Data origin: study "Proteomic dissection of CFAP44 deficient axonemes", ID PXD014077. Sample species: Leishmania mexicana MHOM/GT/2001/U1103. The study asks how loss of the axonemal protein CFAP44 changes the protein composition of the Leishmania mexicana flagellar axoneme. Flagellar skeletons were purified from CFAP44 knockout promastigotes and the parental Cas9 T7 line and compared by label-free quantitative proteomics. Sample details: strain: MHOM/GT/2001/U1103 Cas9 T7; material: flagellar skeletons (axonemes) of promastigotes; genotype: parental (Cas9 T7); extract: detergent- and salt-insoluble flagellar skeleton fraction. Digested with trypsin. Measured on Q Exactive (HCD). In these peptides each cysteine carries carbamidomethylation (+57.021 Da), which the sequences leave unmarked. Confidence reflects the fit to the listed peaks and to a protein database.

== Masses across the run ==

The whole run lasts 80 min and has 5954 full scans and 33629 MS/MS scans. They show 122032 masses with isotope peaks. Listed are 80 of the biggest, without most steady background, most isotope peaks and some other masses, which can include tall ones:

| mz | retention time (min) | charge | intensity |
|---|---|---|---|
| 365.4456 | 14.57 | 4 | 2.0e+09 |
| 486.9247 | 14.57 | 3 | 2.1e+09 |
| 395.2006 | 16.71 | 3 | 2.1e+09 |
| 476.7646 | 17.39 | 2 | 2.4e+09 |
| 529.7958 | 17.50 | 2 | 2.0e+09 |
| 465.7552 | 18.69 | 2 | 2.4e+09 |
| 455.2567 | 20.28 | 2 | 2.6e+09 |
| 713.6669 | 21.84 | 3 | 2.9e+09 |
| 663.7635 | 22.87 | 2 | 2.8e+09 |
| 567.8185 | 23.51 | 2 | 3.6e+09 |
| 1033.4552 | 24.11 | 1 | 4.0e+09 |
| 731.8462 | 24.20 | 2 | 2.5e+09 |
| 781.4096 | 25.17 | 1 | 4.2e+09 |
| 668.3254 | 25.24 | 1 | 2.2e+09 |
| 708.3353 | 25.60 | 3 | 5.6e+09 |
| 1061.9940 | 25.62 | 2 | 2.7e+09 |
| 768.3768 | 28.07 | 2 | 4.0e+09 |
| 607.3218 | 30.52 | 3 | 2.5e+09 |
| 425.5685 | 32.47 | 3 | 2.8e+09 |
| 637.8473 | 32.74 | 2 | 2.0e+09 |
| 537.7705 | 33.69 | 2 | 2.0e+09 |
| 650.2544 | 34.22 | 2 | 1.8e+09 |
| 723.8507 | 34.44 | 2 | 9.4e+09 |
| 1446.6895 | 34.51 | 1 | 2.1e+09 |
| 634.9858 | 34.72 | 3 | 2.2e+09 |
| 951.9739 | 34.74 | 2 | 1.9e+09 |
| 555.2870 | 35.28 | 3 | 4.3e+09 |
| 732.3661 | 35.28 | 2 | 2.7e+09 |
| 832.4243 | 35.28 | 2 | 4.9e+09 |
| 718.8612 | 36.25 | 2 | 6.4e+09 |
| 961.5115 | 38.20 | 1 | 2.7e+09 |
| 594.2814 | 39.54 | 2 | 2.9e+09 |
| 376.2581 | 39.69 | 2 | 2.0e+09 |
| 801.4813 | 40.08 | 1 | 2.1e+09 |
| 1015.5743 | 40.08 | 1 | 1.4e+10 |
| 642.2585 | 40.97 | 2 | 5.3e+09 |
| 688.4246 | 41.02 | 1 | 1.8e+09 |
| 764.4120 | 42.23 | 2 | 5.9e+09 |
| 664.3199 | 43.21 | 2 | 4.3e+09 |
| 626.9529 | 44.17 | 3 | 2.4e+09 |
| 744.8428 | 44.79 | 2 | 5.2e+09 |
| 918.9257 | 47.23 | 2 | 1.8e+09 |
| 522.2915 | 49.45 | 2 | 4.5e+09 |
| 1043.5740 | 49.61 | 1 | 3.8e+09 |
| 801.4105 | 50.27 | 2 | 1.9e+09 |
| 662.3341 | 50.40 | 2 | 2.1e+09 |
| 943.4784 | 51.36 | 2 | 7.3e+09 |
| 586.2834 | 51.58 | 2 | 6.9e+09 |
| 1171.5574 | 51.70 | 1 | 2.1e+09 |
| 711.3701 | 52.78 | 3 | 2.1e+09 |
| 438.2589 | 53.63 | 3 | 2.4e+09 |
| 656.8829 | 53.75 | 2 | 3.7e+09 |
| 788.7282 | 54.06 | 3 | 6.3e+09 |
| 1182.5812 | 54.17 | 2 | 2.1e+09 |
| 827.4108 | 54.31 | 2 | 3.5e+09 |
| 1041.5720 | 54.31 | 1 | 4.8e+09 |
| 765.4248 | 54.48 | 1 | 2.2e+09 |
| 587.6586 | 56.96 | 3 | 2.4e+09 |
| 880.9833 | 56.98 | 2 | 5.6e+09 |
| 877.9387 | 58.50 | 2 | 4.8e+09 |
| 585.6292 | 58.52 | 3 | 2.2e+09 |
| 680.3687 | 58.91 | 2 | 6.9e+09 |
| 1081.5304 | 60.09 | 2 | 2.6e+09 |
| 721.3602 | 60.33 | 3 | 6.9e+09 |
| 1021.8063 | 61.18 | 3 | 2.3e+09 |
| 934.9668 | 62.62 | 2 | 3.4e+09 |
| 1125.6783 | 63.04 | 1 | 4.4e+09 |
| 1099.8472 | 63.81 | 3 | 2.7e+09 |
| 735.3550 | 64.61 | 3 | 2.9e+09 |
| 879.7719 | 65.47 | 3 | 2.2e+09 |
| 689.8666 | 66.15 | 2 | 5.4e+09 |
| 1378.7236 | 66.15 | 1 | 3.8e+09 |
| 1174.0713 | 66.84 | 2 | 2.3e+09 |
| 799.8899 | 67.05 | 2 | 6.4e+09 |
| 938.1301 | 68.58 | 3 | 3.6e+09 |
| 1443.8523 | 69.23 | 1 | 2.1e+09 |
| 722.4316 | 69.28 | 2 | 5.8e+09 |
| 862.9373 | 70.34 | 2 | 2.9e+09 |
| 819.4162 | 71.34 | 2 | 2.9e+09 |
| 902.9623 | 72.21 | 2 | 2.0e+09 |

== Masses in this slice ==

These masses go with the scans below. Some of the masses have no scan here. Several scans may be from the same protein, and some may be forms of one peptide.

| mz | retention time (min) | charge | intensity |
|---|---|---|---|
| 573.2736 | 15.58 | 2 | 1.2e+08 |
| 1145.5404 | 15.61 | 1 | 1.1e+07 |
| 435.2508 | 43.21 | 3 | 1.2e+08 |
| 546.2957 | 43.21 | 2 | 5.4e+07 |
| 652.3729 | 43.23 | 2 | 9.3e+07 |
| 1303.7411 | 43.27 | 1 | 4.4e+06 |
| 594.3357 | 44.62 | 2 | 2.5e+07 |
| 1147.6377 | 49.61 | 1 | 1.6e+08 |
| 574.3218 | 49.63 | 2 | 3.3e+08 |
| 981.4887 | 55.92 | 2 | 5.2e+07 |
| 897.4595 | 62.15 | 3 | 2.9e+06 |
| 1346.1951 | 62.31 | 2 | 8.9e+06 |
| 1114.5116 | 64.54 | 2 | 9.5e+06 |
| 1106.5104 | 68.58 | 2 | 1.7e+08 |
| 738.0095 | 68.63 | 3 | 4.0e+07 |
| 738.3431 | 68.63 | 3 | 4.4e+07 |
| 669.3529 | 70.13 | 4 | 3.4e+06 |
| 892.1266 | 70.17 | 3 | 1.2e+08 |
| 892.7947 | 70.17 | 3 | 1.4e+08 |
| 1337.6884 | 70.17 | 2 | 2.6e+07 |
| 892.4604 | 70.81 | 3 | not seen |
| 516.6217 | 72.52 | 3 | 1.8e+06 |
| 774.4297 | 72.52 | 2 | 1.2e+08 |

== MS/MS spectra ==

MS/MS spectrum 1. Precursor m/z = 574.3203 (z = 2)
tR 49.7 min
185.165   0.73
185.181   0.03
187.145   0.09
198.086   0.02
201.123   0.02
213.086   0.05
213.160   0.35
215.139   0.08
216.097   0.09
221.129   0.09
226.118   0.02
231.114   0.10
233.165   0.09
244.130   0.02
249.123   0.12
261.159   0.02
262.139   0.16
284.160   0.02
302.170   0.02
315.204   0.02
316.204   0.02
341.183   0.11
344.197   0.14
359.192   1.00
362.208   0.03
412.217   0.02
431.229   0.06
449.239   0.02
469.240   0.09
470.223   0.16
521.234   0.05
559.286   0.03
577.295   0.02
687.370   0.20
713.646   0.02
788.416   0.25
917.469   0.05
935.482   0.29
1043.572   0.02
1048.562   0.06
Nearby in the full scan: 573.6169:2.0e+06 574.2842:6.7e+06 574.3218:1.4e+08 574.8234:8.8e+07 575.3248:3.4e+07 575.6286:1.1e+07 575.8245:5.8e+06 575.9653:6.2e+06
Call: VLFTLSQPDK
P(correct): 99%
Fragment assignments:
359.19	y3
185.17	a2
213.16	b2
935.48	y8
788.42	y7
687.37	y6
262.14	y2
470.22	y4-NH3
344.20	internal-LFT-H2O
249.12	internal-FT
341.18	y3-H2O
231.11	internal-FT-H2O
221.13	internal-FT-CO
187.15	internal-TL-CO
469.24	y4-H2O
216.10	internal-SQ
233.17	internal-LF-CO
215.14	internal-TL
1048.56	y9
917.47	y8-H2O
213.09	internal-PD
362.21	internal-LFT
449.24	internal-FTLS
226.12	internal-QP
201.12	internal-LS
284.16	internal-TLS-H2O
261.16	internal-LF
244.13	y2-H2O
302.17	internal-TLS
198.09	internal-SQ-H2O

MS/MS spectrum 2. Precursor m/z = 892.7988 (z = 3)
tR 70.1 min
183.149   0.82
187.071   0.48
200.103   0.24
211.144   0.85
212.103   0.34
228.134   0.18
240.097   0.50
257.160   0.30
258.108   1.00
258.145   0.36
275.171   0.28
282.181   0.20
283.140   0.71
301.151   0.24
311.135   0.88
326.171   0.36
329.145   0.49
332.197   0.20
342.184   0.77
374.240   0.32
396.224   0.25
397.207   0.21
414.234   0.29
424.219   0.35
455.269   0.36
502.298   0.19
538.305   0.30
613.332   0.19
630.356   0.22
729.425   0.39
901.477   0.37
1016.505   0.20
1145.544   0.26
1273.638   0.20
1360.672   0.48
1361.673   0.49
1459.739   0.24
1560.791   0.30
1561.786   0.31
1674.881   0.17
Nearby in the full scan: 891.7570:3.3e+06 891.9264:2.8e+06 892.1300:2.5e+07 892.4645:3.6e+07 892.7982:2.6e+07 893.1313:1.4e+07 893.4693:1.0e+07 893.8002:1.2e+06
Call: EGAALFAPIMLTVSKEDGDVQQVQK isolated at M+2
P(correct): 99%
Fragment assignments:
258.11	b3
311.14	b4-H2O
211.14	internal-PI
183.15	internal-PI-CO
342.18	internal-PIM
240.10	b3-H2O
329.15	b4
1361.67	y12 isotope
1360.67	y12
187.07	b2
729.43	y6
901.48	y8
455.27	internal-PIML
258.15	y2-NH3
424.22	b5-H2O
374.24	y3
1561.79	y14 isotope
257.16	y2-H2O
1560.79	y14
275.17	y2
1145.54	y10
200.10	internal-GAA
301.15	a4
1459.74	y13
630.36	y5
332.20	internal-ALF
1016.51	y9
1273.64	y11
282.18	internal-API
502.30	y4
613.33	y5-NH3
228.13	internal-VQ

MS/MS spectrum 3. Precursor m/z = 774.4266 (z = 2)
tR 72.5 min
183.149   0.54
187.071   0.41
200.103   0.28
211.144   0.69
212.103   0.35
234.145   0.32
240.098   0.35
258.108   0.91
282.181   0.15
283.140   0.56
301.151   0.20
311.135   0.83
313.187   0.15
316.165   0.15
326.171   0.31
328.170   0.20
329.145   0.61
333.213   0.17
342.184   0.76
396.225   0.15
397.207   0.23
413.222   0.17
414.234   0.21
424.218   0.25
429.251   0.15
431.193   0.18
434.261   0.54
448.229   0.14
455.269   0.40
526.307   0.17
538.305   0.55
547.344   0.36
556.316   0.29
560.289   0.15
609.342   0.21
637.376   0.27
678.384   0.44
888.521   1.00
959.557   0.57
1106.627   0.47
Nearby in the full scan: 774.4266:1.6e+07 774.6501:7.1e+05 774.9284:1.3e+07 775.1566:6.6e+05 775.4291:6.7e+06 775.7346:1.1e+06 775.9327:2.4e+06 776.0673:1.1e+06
Call: EGAALFAPIMLTVSK
P(correct): 99%
Fragment assignments:
888.52	y8
258.11	b3
311.14	b4-H2O
342.18	internal-PIM
211.14	internal-PI
329.15	b4
959.56	y9
434.26	y4
183.15	internal-PI-CO
1106.63	y10
678.38	y6
187.07	b2
455.27	internal-PIML
547.34	y5
240.10	b3-H2O
234.15	y2
556.32	internal-PIMLT
200.10	internal-GAA
424.22	b5-H2O
301.15	a4
413.22	internal-APIM
333.21	y3
316.17	internal-FAP
282.18	internal-API
313.19	internal-GAAL
429.25	internal-LFAP

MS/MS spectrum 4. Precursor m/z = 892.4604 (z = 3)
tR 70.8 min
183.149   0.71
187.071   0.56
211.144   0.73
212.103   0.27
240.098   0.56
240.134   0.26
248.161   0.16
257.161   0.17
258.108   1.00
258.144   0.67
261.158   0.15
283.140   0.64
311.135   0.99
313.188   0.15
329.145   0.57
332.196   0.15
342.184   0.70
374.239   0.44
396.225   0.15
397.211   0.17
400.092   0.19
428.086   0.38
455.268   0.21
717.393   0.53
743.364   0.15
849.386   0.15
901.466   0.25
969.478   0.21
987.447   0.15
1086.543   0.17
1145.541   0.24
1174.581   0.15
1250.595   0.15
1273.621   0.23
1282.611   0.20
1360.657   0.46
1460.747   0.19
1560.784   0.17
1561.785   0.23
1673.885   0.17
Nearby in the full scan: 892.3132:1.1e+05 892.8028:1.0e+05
Call: EGAALFAPIMLTVSKEDGDVQQVQK isolated at M+1
P(correct): 90%
Fragment assignments:
258.11	b3
311.14	b4-H2O
211.14	internal-PI
183.15	internal-PI-CO
342.18	internal-PIM
258.14	y2-NH3
329.15	b4
187.07	b2
240.10	b3-H2O
1360.66	y12
374.24	y3
901.47	y8
1145.54	y10
1561.79	y14 isotope
455.27	internal-PIML
1560.78	y14
257.16	y2-H2O
332.20	internal-ALF
261.16	internal-LF
313.19	internal-GAAL

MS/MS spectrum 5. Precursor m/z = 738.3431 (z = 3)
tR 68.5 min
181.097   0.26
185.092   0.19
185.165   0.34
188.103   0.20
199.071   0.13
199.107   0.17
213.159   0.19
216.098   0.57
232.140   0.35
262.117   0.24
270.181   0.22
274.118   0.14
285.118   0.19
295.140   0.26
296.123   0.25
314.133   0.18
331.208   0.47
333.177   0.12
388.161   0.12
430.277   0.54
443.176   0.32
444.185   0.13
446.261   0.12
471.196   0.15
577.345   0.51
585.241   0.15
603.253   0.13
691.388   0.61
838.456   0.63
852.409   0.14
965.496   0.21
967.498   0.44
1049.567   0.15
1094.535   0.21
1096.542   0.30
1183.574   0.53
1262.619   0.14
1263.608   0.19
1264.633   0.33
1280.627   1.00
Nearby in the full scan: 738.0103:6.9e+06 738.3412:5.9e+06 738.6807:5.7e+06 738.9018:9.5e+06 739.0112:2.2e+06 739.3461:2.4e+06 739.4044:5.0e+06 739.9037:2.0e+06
Call: NTSWNPTMPSEEFNFVVGR isolated at M+1
P(correct): 99%
Fragment assignments:
1280.63	y11
838.46	y7
691.39	y6
216.10	b2
430.28	y4
1183.57	y10
577.35	y5
331.21	y3
967.50	y8
232.14	y2
443.18	internal-PSEE
1096.54	y9
181.10	internal-PT-H2O
296.12	internal-PSE-H2O
262.12	internal-FN
188.10	a2
185.09	internal-PS
1263.61	y11-NH3
285.12	b3-H2O
314.13	internal-PSE
199.11	internal-PT
585.24	b5-H2O
471.20	b4-H2O
1262.62	y11-H2O
274.12	internal-SW
603.25	b5
199.07	b2-NH3
388.16	internal-SWN

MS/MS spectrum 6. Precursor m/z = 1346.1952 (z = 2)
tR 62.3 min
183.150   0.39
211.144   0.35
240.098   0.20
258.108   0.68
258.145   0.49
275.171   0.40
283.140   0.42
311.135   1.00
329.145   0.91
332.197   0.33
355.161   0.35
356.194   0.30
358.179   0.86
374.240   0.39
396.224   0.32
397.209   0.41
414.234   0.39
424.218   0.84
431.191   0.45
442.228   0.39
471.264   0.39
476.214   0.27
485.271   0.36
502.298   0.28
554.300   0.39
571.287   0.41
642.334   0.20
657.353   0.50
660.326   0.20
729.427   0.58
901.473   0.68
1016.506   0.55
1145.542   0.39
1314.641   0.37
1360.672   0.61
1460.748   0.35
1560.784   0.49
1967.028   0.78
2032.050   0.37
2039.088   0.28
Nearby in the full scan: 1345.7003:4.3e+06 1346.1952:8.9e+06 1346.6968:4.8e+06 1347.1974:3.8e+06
Call: EGAALFAPIM[Oxidation]LTVSKEDGDVQQVQK isolated at M+1
P(correct): 99%
Fragment assignments:
311.14	b4-H2O
329.15	b4
358.18	internal-PIM[Oxidation]
424.22	b5-H2O
901.47	y8
258.11	b3
1360.67	y12
729.43	y6
1016.51	y9
258.15	y2-NH3
1560.78	y14
571.29	b6-H2O
275.17	y2
374.24	y3
183.15	internal-PI-CO
471.26	internal-PIM[Oxidation]L
1145.54	y10
414.23	a5
442.23	b5
485.27	y4-NH3
211.14	internal-PI
332.20	internal-ALF
356.19	internal-VQQ
502.30	y4
240.10	b3-H2O

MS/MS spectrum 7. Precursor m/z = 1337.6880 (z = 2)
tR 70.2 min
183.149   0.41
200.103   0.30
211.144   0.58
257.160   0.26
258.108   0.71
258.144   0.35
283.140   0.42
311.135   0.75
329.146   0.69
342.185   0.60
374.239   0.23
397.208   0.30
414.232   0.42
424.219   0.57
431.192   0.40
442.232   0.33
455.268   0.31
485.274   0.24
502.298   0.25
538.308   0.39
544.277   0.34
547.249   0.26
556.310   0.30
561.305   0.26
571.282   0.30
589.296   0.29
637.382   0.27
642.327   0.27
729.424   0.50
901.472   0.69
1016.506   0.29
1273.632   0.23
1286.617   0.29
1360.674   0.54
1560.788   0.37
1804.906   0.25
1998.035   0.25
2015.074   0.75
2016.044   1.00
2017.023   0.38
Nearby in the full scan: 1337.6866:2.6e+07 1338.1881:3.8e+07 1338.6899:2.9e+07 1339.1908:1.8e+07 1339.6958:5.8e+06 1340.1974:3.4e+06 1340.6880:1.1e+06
Compared with scan 3, the neutral mass is about 1126.52 Da heavier. Recurring here: scan 3's b3 and b4. Shifted by that mass: scan 3's y2 to 1360.67 (y12 here), y4 to 1560.79 (y14 here), y6 to 1804.91 (y16 here).
Call: EGAALFAPIMLTVSKEDGDVQQVQK
P(correct): 99%
Fragment assignments:
311.14	b4-H2O
258.11	b3
329.15	b4
901.47	y8
342.19	internal-PIM
211.14	internal-PI
424.22	b5-H2O
1360.67	y12
729.42	y6
414.23	a5
183.15	internal-PI-CO
1560.79	y14
258.14	y2-NH3
442.23	b5
455.27	internal-PIML
571.28	b6-H2O
200.10	internal-GAA
1016.51	y9
589.30	b6
642.33	b7-H2O
257.16	y2-H2O
561.31	a6
1804.91	y16
1998.04	y18-NH3
502.30	y4
485.27	y4-NH3
374.24	y3
1273.63	y11

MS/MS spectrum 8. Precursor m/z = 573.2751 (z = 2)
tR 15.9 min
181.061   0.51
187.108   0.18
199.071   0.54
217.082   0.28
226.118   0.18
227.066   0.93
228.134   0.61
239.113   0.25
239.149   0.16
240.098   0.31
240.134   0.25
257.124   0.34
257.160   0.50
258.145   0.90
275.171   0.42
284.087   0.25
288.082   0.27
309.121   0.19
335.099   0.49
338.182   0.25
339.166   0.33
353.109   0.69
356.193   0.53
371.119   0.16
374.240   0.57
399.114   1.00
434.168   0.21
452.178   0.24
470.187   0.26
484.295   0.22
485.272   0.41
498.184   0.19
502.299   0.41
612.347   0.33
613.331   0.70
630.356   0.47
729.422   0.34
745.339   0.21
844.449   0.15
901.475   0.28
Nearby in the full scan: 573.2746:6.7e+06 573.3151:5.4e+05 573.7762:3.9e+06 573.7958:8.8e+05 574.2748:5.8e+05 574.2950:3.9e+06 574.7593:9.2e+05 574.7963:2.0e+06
Against scan 7, the neutral mass is about 1528.83 Da lighter. Shared peaks include that scan's y3, y4, y6 and y8.
Call: EDGDVQQVQK
P(correct): 99%
Fragment assignments:
399.11	b4-H2O
227.07	b2-H2O
258.15	y2-NH3
613.33	y5-NH3
228.13	internal-VQ
374.24	y3
356.19	internal-VQQ
257.16	y2-H2O
630.36	y5
275.17	y2
502.30	y4
485.27	y4-NH3
257.12	internal-QQ
729.42	y6
901.48	y8
217.08	a2
288.08	internal-DGD
284.09	b3-H2O
498.18	b5-H2O
844.45	y7

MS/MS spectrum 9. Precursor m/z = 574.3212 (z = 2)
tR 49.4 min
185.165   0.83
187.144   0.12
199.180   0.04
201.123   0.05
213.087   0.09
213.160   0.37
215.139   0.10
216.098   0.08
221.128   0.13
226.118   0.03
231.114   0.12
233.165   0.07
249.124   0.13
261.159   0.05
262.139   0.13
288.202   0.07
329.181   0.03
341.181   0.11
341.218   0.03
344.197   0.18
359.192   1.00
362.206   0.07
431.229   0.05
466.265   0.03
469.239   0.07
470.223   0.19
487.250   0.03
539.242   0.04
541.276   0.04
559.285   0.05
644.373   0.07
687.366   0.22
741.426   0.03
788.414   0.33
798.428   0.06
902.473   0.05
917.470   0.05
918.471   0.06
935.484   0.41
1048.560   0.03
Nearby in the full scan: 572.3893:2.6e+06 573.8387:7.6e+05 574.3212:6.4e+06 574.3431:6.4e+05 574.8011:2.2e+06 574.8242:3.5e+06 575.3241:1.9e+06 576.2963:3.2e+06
The same precursor as scan 1 and at about the same time. Shared peaks include scan 1's b2, y2, y3, y6, y7, y8 and y9.
Call: VLFTLSQPDK
P(correct): 99%
Fragment assignments:
359.19	y3
185.17	a2
935.48	y8
213.16	b2
788.41	y7
687.37	y6
470.22	y4-NH3
344.20	internal-LFT-H2O
262.14	y2
249.12	internal-FT
221.13	internal-FT-CO
187.14	internal-TL-CO
231.11	internal-FT-H2O
341.18	y3-H2O
215.14	internal-TL
213.09	internal-PD
216.10	internal-SQ
469.24	y4-H2O
233.17	internal-LF-CO
362.21	internal-LFT
201.12	internal-LS
261.16	internal-LF
917.47	y8-H2O
329.18	internal-LSQ
487.25	y4
226.12	internal-QP
1048.56	y9

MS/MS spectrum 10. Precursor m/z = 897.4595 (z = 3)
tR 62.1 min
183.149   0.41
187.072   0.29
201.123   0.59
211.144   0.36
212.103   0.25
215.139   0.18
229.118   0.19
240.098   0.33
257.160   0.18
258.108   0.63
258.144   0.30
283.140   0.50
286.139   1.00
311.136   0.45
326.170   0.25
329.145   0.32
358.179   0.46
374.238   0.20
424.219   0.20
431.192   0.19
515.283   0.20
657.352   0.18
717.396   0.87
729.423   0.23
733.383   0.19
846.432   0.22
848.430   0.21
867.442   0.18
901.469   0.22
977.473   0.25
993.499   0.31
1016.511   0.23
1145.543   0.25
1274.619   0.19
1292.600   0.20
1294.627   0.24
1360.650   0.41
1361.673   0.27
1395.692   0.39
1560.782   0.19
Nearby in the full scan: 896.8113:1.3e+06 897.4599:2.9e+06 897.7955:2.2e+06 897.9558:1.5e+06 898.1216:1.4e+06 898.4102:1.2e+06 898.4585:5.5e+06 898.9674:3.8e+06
Compared with scan 7, the neutral mass is about 16.00 Da heavier. Shared peaks include scan 7's b3, b4, y3, y6, y8, y9, y12 and y14.
Call: EGAALFAPIM[Oxidation]LTVSKEDGDVQQVQK
P(correct): 90%
Fragment assignments:
258.11	b3
358.18	internal-PIM[Oxidation]
311.14	b4-H2O
1360.65	y12
240.10	b3-H2O
329.15	b4
258.14	y2-NH3
187.07	b2
1145.54	y10
729.42	y6
1016.51	y9
901.47	y8
374.24	y3
424.22	b5-H2O
1560.78	y14
257.16	y2-H2O

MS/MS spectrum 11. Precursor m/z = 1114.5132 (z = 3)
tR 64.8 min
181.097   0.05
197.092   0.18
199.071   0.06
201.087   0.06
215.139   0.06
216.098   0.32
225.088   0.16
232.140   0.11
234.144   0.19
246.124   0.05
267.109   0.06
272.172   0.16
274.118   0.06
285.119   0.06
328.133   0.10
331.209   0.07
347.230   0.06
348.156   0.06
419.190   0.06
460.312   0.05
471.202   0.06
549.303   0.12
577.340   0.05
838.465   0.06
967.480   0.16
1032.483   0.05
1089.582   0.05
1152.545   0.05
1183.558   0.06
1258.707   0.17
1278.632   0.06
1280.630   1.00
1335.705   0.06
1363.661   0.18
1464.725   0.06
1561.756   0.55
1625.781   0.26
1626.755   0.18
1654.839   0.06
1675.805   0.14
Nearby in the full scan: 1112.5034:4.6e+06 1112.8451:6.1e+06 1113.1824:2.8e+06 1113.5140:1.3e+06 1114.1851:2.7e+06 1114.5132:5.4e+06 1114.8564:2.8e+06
Call: EDGDVQQVQKN[Deamidated]TSWNPTMPSEEFNFVVGR isolated at M+2
P(correct): 20%
Alternatives: EDGDVQQVQKNTSWN[Deamidated]PTMPSEEFNFVVGR isolated at M+2 (confidence 20%); EDGDVQ[Deamidated]QVQKNTSWNPTMPSEEFNFVVGR isolated at M+2 (confidence 5%); EDGDVQQ[Deamidated]VQKNTSWNPTMPSEEFNFVVGR isolated at M+2 (confidence 5%); anything else (confidence 50%)
Fragment assignments under the best match:
1280.63	y11
232.14	y2
331.21	y3
838.47	y7
1183.56	y10
1032.48	y27^3
577.34	y5

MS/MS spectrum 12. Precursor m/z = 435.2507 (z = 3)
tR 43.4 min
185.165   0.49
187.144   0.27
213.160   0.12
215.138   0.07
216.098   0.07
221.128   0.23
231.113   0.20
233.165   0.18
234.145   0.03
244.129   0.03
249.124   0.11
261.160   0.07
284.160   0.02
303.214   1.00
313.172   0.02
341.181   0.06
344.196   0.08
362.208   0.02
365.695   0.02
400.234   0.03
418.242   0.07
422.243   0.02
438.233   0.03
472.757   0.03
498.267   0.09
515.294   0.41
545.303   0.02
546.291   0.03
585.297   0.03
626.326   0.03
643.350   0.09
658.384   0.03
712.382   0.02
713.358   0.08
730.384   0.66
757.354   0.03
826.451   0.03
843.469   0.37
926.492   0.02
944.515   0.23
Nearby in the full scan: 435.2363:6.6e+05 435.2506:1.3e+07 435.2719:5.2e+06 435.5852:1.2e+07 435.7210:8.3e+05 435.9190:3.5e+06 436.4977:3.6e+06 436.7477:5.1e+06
Against scan 9, the neutral mass is about 156.10 Da heavier. The peaks in common include that scan's b2. Shifted by that mass: that scan's y2 to 418.24 (y3 here), y3 to 515.29 (y4 here), y4 to 643.35 (y5 here), y6 to 843.47 (y7 here), y7 to 944.52 (y8 here).
Call: VLFTLSQPDKR
P(correct): 99%
Fragment assignments:
303.21	y2
730.38	y6
185.17	a2
515.29	y4
843.47	y7
187.14	internal-TL-CO
221.13	internal-FT-CO
944.52	y8
231.11	internal-FT-H2O
233.17	internal-LF-CO
213.16	b2
249.12	internal-FT
498.27	y4-NH3
643.35	y5
344.20	internal-LFT-H2O
713.36	y6-NH3
261.16	internal-LF
216.10	internal-SQ
215.14	internal-TL
418.24	y3
341.18	internal-PDK
400.23	y3-H2O
244.13	internal-DK
626.33	y5-NH3
546.29	y9^2
472.76	y8^2
365.70	y6^2
362.21	internal-LFT
313.17	y5-H2O^2

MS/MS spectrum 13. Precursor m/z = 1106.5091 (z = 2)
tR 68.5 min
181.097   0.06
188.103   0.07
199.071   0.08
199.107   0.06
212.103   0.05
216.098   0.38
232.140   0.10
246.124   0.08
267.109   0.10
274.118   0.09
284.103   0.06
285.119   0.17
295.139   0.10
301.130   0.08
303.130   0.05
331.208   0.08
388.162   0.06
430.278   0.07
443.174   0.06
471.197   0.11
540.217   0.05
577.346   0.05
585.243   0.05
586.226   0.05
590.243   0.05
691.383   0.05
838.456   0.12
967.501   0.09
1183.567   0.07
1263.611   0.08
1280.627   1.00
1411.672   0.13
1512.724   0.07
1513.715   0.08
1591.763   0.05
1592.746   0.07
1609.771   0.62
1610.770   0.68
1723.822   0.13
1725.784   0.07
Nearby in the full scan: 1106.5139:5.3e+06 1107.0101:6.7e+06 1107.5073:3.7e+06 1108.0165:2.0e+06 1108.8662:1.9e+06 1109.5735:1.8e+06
Call: NTSWNPTMPSEEFNFVVGR
P(correct): 99%
Fragment assignments:
1280.63	y11
1610.77	y14 isotope
1609.77	y14
216.10	b2
285.12	b3-H2O
1723.82	y15
1411.67	y12
838.46	y7
471.20	b4-H2O
232.14	y2
274.12	internal-SW
967.50	y8
331.21	y3
246.12	internal-SW-CO
1513.72	y13 isotope
199.07	b2-NH3
301.13	internal-WN
1263.61	y11-NH3
1592.75	y14-NH3
1512.72	y13
188.10	a2
1183.57	y10
430.28	y4
181.10	internal-PT-H2O
443.17	internal-PSEE
199.11	internal-PT
388.16	internal-SWN
586.23	b5-NH3
303.13	b3
585.24	b5-H2O
590.24	internal-PSEEF
1591.76	y14-H2O
577.35	y5
691.38	y6
212.10	internal-NP

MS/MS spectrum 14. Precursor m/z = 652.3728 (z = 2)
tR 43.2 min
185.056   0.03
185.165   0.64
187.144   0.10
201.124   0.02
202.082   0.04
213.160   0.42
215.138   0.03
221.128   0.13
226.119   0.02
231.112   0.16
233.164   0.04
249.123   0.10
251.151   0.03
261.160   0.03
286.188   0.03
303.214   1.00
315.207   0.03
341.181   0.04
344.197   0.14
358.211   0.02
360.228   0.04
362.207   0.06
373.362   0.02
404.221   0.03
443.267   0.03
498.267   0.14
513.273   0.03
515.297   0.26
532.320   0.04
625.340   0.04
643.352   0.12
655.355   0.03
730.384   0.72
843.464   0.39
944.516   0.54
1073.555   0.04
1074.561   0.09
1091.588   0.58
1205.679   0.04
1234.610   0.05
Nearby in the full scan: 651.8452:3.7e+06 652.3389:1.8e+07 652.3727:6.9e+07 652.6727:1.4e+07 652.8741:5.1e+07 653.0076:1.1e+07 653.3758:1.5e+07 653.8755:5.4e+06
The same neutral mass as scan 12, at another charge and at about the same time. Recurring here: scan 12's b2, y2, y4, y5, y6, y7 and y8.
Call: VLFTLSQPDKR
P(correct): 99%
Fragment assignments:
303.21	y2
730.38	y6
185.17	a2
1091.59	y9
944.52	y8
213.16	b2
843.46	y7
515.30	y4
231.11	internal-FT-H2O
344.20	internal-LFT-H2O
498.27	y4-NH3
221.13	internal-FT-CO
643.35	y5
249.12	internal-FT
187.14	internal-TL-CO
1074.56	y9-NH3
362.21	internal-LFT
625.34	y5-H2O
341.18	internal-PDK
360.23	b3
233.16	internal-LF-CO
443.27	b4-H2O
261.16	internal-LF
286.19	y2-NH3
215.14	internal-TL
201.12	internal-LS
226.12	internal-QP

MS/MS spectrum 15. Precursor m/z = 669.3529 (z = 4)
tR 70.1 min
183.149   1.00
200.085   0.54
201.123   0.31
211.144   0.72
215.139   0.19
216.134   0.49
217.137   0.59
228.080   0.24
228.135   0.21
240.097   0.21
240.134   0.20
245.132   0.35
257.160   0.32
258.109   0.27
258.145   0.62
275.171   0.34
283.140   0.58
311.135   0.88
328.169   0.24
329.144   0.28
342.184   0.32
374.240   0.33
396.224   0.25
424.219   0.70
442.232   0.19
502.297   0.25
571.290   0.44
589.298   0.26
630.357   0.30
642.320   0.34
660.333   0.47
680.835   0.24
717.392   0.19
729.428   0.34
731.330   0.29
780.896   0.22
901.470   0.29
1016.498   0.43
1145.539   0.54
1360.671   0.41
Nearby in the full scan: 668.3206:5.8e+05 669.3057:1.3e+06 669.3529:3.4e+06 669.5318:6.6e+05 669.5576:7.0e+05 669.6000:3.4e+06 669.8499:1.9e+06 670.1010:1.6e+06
The same neutral mass as scan 7, in a different charge state and at about the same time. Recurring here: that scan's b5, b6, y3, y4, y6, y8, y9 and y12.
Call: EGAALFAPIMLTVSKEDGDVQQVQK
P(correct): 99%
Fragment assignments:
183.15	internal-PI-CO
311.14	b4-H2O
211.14	internal-PI
424.22	b5-H2O
258.15	y2-NH3
217.14	internal-IM-CO
1145.54	y10
216.13	internal-SK
660.33	b7
571.29	b6-H2O
1016.50	y9
1360.67	y12
245.13	internal-IM
275.17	y2
642.32	b7-H2O
729.43	y6
374.24	y3
342.18	internal-PIM
257.16	y2-H2O
201.12	internal-TV
630.36	y5
901.47	y8
329.14	b4
258.11	b3
589.30	b6
502.30	y4
680.84	y12^2
780.90	y14^2
240.10	b3-H2O
228.14	internal-VQ
215.14	internal-LT
442.23	b5

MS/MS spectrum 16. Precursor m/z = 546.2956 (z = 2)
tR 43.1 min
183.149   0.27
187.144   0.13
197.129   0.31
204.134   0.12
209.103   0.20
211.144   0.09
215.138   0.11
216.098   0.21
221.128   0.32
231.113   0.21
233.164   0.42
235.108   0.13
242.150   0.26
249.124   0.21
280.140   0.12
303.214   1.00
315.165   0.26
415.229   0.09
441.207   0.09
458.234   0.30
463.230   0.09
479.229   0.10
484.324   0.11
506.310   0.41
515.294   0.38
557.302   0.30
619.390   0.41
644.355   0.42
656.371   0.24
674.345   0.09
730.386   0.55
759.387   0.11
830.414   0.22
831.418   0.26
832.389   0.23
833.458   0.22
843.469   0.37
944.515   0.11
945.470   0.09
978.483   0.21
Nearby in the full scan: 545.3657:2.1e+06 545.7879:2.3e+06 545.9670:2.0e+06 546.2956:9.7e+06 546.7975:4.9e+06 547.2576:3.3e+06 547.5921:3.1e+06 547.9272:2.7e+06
Compared with scan 12, this peptide measures about 212.15 Da lighter. The two peak together, so the shorter may have broken off the longer in the ion source. The peaks in common include scan 12's y2, y4, y6, y7 and y8.
Call: FTLSQPDKR
P(correct): 99%
Fragment assignments:
303.21	y2
730.39	y6
515.29	y4
843.47	y7
221.13	a2
231.11	b2-H2O
249.12	b2
944.52	y8
674.35	b6

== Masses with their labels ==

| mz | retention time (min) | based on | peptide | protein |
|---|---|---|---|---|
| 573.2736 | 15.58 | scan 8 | EDGDVQQVQK | Calpain catalytic domain-containing protein (E8NHG6) |
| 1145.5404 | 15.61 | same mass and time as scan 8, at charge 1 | EDGDVQQVQK | Calpain catalytic domain-containing protein (E8NHG6) |
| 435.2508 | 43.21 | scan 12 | VLFTLSQPDKR | Calpain catalytic domain-containing protein (E8NHG6) |
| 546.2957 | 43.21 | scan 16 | FTLSQPDKR | Calpain catalytic domain-containing protein (E8NHG6) |
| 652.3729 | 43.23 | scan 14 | VLFTLSQPDKR | Calpain catalytic domain-containing protein (E8NHG6) |
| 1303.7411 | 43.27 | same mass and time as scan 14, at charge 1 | VLFTLSQPDKR | Calpain catalytic domain-containing protein (E8NHG6) |
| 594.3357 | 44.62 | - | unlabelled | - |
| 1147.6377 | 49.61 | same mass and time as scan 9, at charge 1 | VLFTLSQPDK | Calpain catalytic domain-containing protein (E8NHG6) |
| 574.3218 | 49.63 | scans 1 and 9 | VLFTLSQPDK | Calpain catalytic domain-containing protein (E8NHG6) |
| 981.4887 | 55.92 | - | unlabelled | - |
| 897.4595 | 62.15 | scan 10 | EGAALFAPIM[Oxidation]LTVSKEDGDVQQVQK | Calpain catalytic domain-containing protein (E8NHG6) |
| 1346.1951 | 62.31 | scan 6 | EGAALFAPIM[Oxidation]LTVSKEDGDVQQVQK isolated at M+1 | Calpain catalytic domain-containing protein (E8NHG6) |
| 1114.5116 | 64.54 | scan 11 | EDGDVQQVQKN[Deamidated]TSWNPTMPSEEFNFVVGR isolated at M+2 (only a guess) | Calpain catalytic domain-containing protein (E8NHG6), if the peptide is right |
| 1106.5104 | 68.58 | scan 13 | NTSWNPTMPSEEFNFVVGR | Calpain catalytic domain-containing protein (E8NHG6) |
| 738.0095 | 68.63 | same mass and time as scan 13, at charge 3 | NTSWNPTMPSEEFNFVVGR | Calpain catalytic domain-containing protein (E8NHG6) |
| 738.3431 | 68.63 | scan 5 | NTSWNPTMPSEEFNFVVGR isolated at M+1 | Calpain catalytic domain-containing protein (E8NHG6) |
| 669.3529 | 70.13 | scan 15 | EGAALFAPIMLTVSKEDGDVQQVQK | Calpain catalytic domain-containing protein (E8NHG6) |
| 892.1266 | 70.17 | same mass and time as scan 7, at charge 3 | EGAALFAPIMLTVSKEDGDVQQVQK | Calpain catalytic domain-containing protein (E8NHG6) |
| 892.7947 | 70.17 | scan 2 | EGAALFAPIMLTVSKEDGDVQQVQK isolated at M+2 | Calpain catalytic domain-containing protein (E8NHG6) |
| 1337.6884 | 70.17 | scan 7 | EGAALFAPIMLTVSKEDGDVQQVQK | Calpain catalytic domain-containing protein (E8NHG6) |
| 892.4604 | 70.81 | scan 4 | EGAALFAPIMLTVSKEDGDVQQVQK isolated at M+1 | Calpain catalytic domain-containing protein (E8NHG6) |
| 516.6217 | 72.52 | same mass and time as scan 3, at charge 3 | EGAALFAPIMLTVSK | Calpain catalytic domain-containing protein (E8NHG6) |
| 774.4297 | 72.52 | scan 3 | EGAALFAPIMLTVSK | Calpain catalytic domain-containing protein (E8NHG6) |

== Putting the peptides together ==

- Scans 1, 2, 3, 4, 5, 6, 7, 8, 9, 10, 12, 13, 14, 15 and 16: 7 peptides of Calpain catalytic domain-containing protein (LmxM_30_0440_1, E8NHG6). These scans cover residues 568-578 and 584-627 of its 724 residues. Scan 11 may belong here too.